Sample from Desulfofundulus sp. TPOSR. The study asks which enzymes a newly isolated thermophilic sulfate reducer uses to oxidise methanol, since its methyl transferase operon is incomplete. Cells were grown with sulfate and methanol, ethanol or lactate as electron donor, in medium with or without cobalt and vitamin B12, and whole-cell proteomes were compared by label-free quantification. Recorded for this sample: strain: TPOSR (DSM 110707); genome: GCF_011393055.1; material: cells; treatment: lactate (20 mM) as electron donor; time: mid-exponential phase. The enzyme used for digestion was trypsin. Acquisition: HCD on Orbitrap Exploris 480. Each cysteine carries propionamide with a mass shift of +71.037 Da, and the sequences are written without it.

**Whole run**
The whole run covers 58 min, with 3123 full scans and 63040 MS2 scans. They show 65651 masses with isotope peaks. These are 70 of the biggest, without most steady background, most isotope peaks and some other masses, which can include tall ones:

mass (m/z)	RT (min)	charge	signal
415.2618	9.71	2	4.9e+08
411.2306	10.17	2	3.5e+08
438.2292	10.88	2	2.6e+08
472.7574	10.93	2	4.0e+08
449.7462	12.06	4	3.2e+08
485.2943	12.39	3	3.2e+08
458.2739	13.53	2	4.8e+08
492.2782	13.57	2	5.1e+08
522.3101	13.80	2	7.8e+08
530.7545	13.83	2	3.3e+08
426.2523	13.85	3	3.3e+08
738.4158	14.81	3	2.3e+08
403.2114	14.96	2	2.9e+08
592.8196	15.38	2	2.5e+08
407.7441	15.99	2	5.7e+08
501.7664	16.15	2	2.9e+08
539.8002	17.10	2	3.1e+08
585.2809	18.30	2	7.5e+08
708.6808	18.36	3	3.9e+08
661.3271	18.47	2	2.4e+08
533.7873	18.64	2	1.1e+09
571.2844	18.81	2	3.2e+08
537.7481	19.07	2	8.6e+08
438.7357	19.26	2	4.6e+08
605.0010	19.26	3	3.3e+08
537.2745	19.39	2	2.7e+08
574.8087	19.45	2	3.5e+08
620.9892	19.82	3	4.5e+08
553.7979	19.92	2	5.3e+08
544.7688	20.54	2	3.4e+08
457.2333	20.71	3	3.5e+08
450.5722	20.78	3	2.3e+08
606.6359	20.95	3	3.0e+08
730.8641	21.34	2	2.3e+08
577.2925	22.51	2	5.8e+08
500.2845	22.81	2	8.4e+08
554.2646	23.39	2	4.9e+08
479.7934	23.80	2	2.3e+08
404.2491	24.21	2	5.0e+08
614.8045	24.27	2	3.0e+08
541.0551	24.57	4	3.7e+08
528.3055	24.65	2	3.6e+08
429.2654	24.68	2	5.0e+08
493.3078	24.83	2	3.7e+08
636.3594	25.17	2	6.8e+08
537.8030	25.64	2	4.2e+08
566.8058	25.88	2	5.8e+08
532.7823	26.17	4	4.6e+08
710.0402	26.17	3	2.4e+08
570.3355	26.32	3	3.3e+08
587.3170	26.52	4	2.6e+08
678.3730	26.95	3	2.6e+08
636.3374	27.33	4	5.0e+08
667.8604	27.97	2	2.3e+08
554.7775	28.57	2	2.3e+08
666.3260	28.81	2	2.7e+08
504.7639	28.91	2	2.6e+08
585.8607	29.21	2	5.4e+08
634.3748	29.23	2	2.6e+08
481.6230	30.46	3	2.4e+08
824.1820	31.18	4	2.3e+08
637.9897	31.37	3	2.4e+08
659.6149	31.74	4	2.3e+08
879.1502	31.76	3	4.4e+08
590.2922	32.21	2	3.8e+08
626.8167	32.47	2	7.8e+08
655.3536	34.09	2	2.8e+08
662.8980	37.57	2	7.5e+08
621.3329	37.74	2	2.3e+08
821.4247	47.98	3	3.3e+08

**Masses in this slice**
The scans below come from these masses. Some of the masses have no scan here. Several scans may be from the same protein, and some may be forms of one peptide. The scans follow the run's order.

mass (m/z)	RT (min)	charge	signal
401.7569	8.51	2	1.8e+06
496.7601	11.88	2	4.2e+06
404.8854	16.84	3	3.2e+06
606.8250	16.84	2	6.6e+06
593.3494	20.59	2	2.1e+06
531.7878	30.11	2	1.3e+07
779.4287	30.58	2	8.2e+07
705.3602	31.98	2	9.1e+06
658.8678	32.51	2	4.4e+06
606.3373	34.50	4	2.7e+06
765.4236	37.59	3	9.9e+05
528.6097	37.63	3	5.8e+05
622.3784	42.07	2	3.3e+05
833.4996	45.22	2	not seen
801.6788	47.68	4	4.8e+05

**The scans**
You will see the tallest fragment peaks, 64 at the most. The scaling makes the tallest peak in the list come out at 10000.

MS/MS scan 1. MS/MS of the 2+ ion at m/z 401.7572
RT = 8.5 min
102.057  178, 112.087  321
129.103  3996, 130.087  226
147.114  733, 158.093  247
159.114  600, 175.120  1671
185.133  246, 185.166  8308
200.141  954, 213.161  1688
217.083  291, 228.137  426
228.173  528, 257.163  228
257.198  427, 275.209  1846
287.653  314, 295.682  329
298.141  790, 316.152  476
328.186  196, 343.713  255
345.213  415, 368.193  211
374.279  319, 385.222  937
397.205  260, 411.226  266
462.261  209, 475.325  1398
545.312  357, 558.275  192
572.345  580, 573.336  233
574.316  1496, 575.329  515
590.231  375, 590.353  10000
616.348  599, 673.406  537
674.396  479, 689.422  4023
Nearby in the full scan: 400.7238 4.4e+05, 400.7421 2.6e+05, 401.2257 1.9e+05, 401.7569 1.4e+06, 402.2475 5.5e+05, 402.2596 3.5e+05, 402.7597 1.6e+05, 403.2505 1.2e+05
Shortlist:
1. VLDTVKK (70%)
2. LVDTVKK (10%)
The order of two neighbouring residues is in doubt.
Fragment ions (first sequence): y1-H2O 129.10, y1-NH3 130.09, y1 147.11, a2 185.17, b2 213.16, internal-DT 217.08, internal-VK 228.17, y2-H2O 257.20, y2 275.21, y5(2+) 295.68, internal-DTV-H2O 298.14, internal-DTV 316.15, b3 328.19, y6-NH3(2+) 343.71, y3 374.28, b4-H2O 411.23, y4 475.33, y5-H2O 572.35, y5 590.35

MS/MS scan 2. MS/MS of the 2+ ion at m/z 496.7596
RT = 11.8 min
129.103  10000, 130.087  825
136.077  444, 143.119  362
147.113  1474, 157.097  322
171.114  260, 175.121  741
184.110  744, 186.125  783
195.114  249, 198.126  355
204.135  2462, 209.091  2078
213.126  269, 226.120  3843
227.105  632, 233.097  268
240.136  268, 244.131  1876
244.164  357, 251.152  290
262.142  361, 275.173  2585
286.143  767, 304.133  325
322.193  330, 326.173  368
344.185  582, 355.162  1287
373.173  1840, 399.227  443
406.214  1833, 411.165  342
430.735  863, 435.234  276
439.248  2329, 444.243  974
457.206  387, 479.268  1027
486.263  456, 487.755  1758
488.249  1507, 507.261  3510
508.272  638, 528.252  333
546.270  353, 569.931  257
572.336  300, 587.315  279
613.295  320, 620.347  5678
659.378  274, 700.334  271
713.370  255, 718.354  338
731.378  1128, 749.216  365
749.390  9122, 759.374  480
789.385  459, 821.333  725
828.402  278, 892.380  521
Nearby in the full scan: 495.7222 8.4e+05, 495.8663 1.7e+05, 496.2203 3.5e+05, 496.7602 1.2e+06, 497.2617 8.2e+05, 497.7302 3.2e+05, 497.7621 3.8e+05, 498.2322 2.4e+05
Shortlist:
1. DKELTMAGK (99%)
Fragment ions: y1-H2O 129.10, y1-NH3 130.09, y1 147.11, y2-H2O 186.13, y2 204.14, b2-H2O 226.12, b2-NH3 227.11, internal-TM 233.10, b2 244.13, y3 275.17, internal-TMA 304.13, internal-ELT-H2O 326.17, internal-ELT 344.19, b3-H2O 355.16, b3 373.17, y4 406.21, y8-NH3(2+) 430.74, y8(2+) 439.25, b4 486.26, precursor-H2O(2+) 487.76, precursor-NH3(2+) 488.25, y5 507.26, y6 620.35, b6-H2O 700.33, b6 718.35, y7-H2O 731.38, y7 749.39, b7 789.39, b8-H2O 828.40

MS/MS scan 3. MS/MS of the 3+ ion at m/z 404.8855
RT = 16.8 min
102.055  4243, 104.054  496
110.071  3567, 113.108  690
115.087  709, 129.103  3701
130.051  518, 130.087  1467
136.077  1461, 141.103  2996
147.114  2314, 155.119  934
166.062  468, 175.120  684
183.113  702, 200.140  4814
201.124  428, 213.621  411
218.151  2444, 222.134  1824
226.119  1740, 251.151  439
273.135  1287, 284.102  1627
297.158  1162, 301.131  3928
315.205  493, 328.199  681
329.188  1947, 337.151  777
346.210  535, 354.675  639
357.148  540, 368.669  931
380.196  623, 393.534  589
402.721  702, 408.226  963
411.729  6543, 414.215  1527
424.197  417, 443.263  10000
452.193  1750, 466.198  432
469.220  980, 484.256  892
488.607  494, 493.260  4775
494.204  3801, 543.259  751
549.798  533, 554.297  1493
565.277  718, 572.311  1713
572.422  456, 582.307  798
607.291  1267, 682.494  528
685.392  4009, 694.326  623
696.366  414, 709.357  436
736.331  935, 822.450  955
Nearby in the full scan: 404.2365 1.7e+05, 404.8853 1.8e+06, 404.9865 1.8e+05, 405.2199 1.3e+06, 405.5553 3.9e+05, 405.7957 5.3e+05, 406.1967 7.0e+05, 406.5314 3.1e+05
Shortlist:
1. NLYHIEPQAK (99%)
Fragment ions: E immonium 102.06, H immonium 110.07, y1-H2O 129.10, y1-NH3 130.09, Y immonium 136.08, y1 147.11, a2 200.14, y2-NH3 201.12, y4-NH3(2+) 213.62, y2 218.15, y4(2+) 222.13, internal-PQ 226.12, internal-HI 251.15, internal-YH-CO 273.14, internal-PQA 297.16, internal-YH 301.13, y3-H2O 328.20, y3 346.21, internal-HIE 380.20, y7-H2O(2+) 402.72, y7(2+) 411.73, internal-LYH 414.22, y4 443.26, y8-H2O(2+) 484.26, y8(2+) 493.26, internal-YHIE 543.26, y9(2+) 549.80, y5-H2O 554.30, y5 572.31, y6 685.39, y7 822.45

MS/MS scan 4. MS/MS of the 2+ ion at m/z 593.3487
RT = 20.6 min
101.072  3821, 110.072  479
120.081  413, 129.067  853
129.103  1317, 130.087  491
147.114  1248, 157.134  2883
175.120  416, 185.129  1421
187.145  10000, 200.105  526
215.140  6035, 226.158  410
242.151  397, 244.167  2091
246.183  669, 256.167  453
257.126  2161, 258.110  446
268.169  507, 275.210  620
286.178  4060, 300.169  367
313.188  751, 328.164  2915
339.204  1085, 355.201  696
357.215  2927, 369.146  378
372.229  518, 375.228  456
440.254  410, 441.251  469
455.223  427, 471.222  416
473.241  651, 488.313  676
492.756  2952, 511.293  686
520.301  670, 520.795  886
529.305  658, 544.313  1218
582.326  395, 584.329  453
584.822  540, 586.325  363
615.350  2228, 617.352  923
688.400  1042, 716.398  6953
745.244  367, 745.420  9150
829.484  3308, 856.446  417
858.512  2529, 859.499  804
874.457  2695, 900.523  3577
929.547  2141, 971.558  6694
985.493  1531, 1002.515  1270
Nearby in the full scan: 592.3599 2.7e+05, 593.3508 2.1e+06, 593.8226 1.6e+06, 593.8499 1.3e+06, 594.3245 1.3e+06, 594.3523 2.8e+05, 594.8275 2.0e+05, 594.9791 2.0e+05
Shortlist:
1. TLAAITATAQPK (99%)
Fragment ions: Q immonium 101.07, y1-H2O 129.10, y1-NH3 130.09, y1 147.11, internal-LA-CO 157.13, internal-LA 185.13, a2 187.15, internal-AQ 200.11, b2 215.14, y2-H2O 226.16, y2 244.17, internal-LAA 256.17, b3-H2O 268.17, b3 286.18, b4-H2O 339.20, y3-NH3 355.20, b4 357.22, y3 372.23, y5 544.31, y6 615.35, y7 716.40, y8 829.48, y9 900.52, y10 971.56

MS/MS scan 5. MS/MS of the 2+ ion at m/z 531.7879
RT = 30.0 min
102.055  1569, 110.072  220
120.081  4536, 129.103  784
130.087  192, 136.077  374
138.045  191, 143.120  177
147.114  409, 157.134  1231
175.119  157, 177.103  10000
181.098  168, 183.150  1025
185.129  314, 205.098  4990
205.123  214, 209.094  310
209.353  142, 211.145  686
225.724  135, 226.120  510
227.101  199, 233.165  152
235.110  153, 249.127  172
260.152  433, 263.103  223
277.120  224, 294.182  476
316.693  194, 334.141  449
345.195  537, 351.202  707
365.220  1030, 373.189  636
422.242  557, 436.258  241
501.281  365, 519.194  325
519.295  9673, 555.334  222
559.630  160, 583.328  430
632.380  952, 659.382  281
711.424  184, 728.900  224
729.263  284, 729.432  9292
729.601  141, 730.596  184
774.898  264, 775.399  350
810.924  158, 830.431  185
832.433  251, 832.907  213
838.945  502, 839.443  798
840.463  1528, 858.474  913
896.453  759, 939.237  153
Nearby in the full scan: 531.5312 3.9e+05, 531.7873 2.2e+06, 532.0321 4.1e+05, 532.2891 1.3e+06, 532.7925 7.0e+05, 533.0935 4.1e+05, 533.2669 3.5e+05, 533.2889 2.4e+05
Shortlist:
1. GFEPLPAGFK (99%)
Fragment ions: E immonium 102.06, F immonium 120.08, y1-H2O 129.10, y1-NH3 130.09, y1 147.11, a2 177.10, internal-PL-CO 183.15, b2 205.10, internal-EP-H2O 209.09, internal-PL 211.15, internal-PAG 226.12, internal-EP 227.10, internal-FE-CO 249.13, y5(2+) 260.15, internal-FE 277.12, y2 294.18, y6(2+) 316.69, b3 334.14, y3 351.20, y7(2+) 365.22, internal-PAGF 373.19, y4 422.24, internal-PLPAG 436.26, y5 519.30, internal-PLPAGF 583.33, y6 632.38, y7 729.43, y8-H2O 840.46, y8 858.47

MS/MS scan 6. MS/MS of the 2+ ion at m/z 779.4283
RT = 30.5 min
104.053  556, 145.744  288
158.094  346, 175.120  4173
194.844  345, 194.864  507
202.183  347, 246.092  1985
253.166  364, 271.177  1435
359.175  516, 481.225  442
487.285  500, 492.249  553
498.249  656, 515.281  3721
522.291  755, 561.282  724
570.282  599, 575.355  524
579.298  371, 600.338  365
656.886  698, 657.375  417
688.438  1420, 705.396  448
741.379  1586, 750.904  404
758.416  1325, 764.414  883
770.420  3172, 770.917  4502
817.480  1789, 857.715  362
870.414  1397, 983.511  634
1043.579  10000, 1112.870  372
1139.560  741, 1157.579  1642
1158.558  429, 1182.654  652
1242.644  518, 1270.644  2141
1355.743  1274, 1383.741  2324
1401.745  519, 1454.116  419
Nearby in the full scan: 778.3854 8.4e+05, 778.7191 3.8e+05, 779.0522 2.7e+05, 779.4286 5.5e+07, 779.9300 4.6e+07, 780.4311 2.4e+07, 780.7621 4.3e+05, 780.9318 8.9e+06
Shortlist:
1. MNLRPEEISSIIR (99%)
Fragment ions: M immonium 104.05, y1-NH3 158.09, y1 175.12, b2 246.09, y2-NH3 271.18, b3 359.18, a4 487.29, b8(2+) 492.25, b4-NH3 498.25, b4 515.28, y9(2+) 522.29, b10-H2O(2+) 570.28, y5 575.36, y10(2+) 600.34, y11(2+) 656.89, y6 688.44, y12-NH3(2+) 705.40, b6 741.38, precursor-H2O(2+) 770.42, precursor-NH3(2+) 770.92, y7 817.48, b7 870.41, b8 983.51, y9 1043.58, b10-H2O 1139.56, b10 1157.58, y10-NH3 1182.65, b11 1270.64, a12 1355.74, b12 1383.74

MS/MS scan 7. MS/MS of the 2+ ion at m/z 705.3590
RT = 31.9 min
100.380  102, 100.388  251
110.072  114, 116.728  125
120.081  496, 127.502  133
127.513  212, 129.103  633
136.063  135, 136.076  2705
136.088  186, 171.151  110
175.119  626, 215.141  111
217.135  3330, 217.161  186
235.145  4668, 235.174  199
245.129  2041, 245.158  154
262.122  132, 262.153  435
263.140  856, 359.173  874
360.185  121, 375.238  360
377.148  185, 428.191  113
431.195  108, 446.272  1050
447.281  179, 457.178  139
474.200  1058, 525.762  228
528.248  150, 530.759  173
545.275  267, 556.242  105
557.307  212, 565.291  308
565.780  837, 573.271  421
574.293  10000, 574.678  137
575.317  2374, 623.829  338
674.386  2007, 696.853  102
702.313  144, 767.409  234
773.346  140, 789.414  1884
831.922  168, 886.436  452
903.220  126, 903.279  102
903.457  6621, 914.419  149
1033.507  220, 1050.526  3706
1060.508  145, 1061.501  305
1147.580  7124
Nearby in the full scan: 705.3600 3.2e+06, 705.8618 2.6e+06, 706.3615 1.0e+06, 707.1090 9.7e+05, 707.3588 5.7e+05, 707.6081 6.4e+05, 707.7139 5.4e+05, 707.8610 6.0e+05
Shortlist:
1. YVPFNDVEALSR (99%)
Fragment ions: F immonium 120.08, Y immonium 136.08, y1 175.12, a2 235.15, b2-H2O 245.13, internal-FN 262.12, y2 262.15, b2 263.14, internal-PFN 359.17, y3 375.24, internal-FND 377.15, y4 446.27, internal-PFND 474.20, y9(2+) 525.76, y5-H2O 557.31, y10-H2O(2+) 565.29, y10-NH3(2+) 565.78, internal-PFNDV 573.27, y10(2+) 574.29, y5 575.32, y11(2+) 623.83, y6 674.39, precursor-NH3(2+) 696.85, internal-PFNDVE 702.31, y7 789.41, y8-NH3 886.44, y8 903.46, y9-NH3 1033.51, y9 1050.53, y10 1147.58

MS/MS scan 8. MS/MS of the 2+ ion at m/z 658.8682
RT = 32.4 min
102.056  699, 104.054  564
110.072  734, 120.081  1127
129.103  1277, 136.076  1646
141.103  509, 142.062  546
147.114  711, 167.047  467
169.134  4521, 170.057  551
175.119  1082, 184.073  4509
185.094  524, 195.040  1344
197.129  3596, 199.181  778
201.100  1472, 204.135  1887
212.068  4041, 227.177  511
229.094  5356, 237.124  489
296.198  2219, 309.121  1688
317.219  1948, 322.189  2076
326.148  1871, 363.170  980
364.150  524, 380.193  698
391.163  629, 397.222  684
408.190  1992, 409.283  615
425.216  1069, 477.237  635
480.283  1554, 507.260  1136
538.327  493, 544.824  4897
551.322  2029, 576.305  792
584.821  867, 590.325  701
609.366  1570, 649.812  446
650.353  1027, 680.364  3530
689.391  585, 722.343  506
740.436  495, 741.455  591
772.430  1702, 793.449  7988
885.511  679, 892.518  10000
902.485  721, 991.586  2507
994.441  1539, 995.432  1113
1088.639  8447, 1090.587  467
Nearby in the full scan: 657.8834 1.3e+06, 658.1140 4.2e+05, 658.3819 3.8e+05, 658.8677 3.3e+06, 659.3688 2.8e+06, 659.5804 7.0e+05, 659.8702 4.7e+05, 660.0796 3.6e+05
Shortlist:
1. NNPVVLEAYLGK (99%)
Fragment ions: E immonium 102.06, y1-H2O 129.10, Y immonium 136.08, y1 147.11, internal-PV-CO 169.13, internal-PV 197.13, a2 201.10, y2 204.14, b2-NH3 212.07, b2 229.09, internal-PVV 296.20, b3-NH3 309.12, y3 317.22, b3 326.15, internal-EAY 364.15, a4 397.22, b4-NH3 408.19, internal-PVVL 409.28, b4 425.22, internal-LEAY 477.24, y4 480.28, b5-NH3 507.26, internal-PVVLE 538.33, y10(2+) 544.82, y5 551.32, internal-PVVLEA 609.37, precursor-NH3(2+) 650.35, y6 680.36, y7 793.45, y8 892.52, y9 991.59, y10 1088.64

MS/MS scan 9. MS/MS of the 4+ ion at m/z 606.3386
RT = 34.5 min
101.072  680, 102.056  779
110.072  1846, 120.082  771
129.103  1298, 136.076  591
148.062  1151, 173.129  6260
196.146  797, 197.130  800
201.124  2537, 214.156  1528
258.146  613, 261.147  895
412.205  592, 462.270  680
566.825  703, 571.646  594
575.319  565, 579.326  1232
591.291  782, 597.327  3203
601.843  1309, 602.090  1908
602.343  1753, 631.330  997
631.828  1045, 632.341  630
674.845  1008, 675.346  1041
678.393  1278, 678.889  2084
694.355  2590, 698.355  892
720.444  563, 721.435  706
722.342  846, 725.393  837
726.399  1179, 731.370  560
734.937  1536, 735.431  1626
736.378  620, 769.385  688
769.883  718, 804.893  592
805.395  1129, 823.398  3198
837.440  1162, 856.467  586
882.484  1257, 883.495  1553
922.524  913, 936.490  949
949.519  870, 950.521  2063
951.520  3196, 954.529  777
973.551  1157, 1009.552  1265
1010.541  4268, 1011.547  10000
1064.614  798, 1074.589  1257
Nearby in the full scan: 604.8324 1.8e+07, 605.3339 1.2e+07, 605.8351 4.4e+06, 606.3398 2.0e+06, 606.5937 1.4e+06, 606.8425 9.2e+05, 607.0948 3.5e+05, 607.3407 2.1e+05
Shortlist:
1. QILVEKHLISPDLLEN(+0.98)FERK (90%)
Fragment ions: a1 101.07, E immonium 102.06, H immonium 110.07, F immonium 120.08, y1-H2O 129.10, a2 214.16, y6(2+) 412.21, y4 579.33, precursor-H2O(4+) 601.84, precursor-NH3(4+) 602.09, precursor-NH3(4+) 13C 602.34, y10(2+) 631.33, y10(2+) 13C 631.83, y11(2+) 674.85, y11(2+) 13C 675.35, b12-H2O(2+) 678.39, b12-NH3(2+) 678.89, y5 694.36, y12(2+) 731.37, b13-H2O(2+) 734.94, b13-NH3(2+) 735.43, y6-H2O 805.40, y6 823.40, y14(2+) 856.47, b16(2+) 922.52, y7 936.49

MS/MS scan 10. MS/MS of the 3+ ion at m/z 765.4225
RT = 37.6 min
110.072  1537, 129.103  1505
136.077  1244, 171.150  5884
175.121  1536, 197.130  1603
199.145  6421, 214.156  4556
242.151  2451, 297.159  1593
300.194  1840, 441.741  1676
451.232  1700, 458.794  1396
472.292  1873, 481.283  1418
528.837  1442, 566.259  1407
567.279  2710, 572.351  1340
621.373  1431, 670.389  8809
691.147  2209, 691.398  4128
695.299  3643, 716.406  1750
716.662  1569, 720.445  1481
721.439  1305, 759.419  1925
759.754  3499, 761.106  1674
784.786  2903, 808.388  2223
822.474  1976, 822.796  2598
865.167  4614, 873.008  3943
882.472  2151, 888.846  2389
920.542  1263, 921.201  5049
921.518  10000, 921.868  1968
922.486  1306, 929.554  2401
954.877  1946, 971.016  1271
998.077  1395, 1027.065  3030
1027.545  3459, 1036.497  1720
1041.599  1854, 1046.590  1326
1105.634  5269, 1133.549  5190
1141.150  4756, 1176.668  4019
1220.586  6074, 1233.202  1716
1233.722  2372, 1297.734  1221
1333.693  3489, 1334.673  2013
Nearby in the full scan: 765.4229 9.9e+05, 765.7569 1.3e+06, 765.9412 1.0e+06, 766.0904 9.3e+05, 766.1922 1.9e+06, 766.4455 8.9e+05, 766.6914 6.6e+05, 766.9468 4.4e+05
Shortlist:
1. QILVEKHLISPDLLEN(+0.98)FER (98%)
Fragment ions: H immonium 110.07, y1 175.12, a2 214.16, b2 242.15, y3 451.23, b8-H2O(2+) 472.29, b9-H2O(2+) 528.84, y4 566.26, y9(2+) 567.28, b10-H2O(2+) 572.35, b11-NH3(2+) 621.37, y5 695.30, precursor-H2O(3+) 759.42, precursor-H2O(3+) 13C 759.75, y6 808.39, y17(2+) 1027.07, y8 1036.50, y9 1133.55, y10 1220.59

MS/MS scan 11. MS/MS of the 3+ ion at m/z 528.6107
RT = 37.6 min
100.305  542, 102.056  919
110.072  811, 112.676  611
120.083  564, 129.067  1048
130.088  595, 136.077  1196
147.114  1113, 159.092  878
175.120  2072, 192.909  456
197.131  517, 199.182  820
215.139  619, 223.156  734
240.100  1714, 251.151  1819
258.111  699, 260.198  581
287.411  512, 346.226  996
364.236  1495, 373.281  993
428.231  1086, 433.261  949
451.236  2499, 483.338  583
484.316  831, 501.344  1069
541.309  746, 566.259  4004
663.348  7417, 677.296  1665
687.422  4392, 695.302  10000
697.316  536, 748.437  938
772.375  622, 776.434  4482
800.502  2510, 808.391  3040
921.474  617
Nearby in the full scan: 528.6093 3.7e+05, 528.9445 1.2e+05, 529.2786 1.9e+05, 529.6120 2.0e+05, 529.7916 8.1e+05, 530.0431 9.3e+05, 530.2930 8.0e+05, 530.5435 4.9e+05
Against scan 10, the neutral mass is about 710.44 Da lighter. Recurring here: scan 10's y1, y3, y4, y5 and y6.
Shortlist:
1. HLISPDLLEN(+0.98)FER (99%)
Fragment ions: E immonium 102.06, H immonium 110.07, F immonium 120.08, y1 175.12, a2 223.16, b2 251.15, b3-H2O 346.23, b3 364.24, b4-H2O 433.26, y3 451.24, y4 566.26, b6 663.35, y5-H2O 677.30, y5 695.30, a7 748.44, b7 776.43, y6 808.39, y7 921.47

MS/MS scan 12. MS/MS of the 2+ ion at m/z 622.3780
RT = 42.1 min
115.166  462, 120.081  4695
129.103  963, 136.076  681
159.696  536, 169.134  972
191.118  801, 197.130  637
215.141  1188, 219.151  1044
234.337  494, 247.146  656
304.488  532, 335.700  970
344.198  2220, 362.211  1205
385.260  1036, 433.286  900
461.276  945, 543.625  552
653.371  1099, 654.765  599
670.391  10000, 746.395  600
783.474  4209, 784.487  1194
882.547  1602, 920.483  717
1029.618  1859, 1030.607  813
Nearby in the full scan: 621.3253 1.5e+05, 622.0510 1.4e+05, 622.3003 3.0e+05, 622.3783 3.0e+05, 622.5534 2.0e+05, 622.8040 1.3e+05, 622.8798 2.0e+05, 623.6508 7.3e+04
Shortlist:
1. LTFVLPVEIGR (90%)
Fragment ions: F immonium 120.08, b2-H2O 197.13, b2 215.14, internal-FV-CO 219.15, internal-FV 247.15, y6(2+) 335.70, b3-H2O 344.20, b3 362.21, a4 433.29, b4 461.28, y6-NH3 653.37, y6 670.39, y7 783.47, y8 882.55, y9 1029.62

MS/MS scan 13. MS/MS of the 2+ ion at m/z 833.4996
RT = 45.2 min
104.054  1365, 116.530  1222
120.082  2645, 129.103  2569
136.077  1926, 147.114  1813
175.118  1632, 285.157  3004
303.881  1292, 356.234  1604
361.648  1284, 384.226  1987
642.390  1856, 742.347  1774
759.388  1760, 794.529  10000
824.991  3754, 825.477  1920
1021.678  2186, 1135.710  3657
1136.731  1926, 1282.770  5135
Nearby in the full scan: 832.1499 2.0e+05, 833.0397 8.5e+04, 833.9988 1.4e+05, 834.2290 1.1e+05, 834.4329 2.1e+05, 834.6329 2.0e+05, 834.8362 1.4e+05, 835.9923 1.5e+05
Shortlist: not identified

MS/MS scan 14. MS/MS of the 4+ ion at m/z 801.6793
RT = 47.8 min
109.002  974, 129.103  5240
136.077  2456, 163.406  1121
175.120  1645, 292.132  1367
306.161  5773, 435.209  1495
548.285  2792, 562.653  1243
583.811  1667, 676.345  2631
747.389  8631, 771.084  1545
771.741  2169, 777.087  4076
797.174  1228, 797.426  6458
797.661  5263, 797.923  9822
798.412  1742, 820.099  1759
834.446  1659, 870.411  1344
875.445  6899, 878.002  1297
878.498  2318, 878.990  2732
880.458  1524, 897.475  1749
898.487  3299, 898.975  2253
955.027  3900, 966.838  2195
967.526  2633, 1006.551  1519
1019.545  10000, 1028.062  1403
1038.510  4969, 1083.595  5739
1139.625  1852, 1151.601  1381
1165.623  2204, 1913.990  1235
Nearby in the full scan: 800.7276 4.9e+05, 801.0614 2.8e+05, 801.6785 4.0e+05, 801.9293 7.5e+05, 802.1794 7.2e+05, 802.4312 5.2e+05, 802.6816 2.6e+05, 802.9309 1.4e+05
Shortlist:
1. MNLRPEEISSIIRQQIEKYQAQIEMR (99%)
Fragment ions: Y immonium 136.08, y1 175.12, internal-YQ 292.13, y2 306.16, y3 435.21, y4 548.29, y9(2+) 583.81, y5 676.35, y6 747.39, b19(3+) 777.09, precursor-H2O(4+) 797.17, precursor-NH3(4+) 797.43, b14(2+) 834.45, b7 870.41, y7 875.45, b15(2+) 898.49, b16(2+) 955.03, b24(3+) 966.84, y15(2+) 967.53, b17(2+) 1019.55, y8 1038.51, b18(2+) 1083.60

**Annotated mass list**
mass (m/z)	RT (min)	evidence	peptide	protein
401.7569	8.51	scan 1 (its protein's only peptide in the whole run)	VLDTVKK (uncertain)	Uncharacterized protein, MTH1187 family (A0A1M6LKZ8), if the peptide is right (rests on one peptide)
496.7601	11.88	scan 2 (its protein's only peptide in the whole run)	DKELTMAGK	Uncharacterized protein, MTH1187 family (A0A1M6ACI9) (rests on one peptide)
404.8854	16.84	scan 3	NLYHIEPQAK	argD
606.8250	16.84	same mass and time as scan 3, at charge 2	NLYHIEPQAK	argD
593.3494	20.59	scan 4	TLAAITATAQPK	argD
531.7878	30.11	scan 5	GFEPLPAGFK	argD
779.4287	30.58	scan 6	MNLRPEEISSIIR	atpA
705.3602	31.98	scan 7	YVPFNDVEALSR	argD
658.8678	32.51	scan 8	NNPVVLEAYLGK	Amino acid/amide ABC transporter ATP-binding protein 1, HAAT family (A0A1M6DJ54)
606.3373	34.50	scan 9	QILVEKHLISPDLLEN(+0.98)FERK	mcsB
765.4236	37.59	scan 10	QILVEKHLISPDLLEN(+0.98)FER	mcsB
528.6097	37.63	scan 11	HLISPDLLEN(+0.98)FER	mcsB
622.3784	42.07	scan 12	LTFVLPVEIGR	aroB
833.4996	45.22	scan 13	unassigned	-
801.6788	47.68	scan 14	MNLRPEEISSIIRQQIEKYQAQIEMR	atpA

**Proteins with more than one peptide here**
- Scans 3, 4, 5 and 7: 4 peptides of Acetylornithine aminotransferase (argD, A0A1M6J1T1, Desulfofundulus thermosubterraneus). These scans cover residues 76-85, 142-153 and 157-178 of its 398 residues.
- Scans 6 and 14: 2 peptides of ATP synthase subunit alpha (atpA, A0A6N7IV09, Desulfofundulus thermobenzoicus). These scans cover residues 1-26 of its 511 residues.
- Scans 9, 10 and 11: 3 peptides of Protein-arginine kinase (mcsB, A0A6N7IQW2, Desulfofundulus thermobenzoicus). These scans cover residues 87-106 of its 357 residues.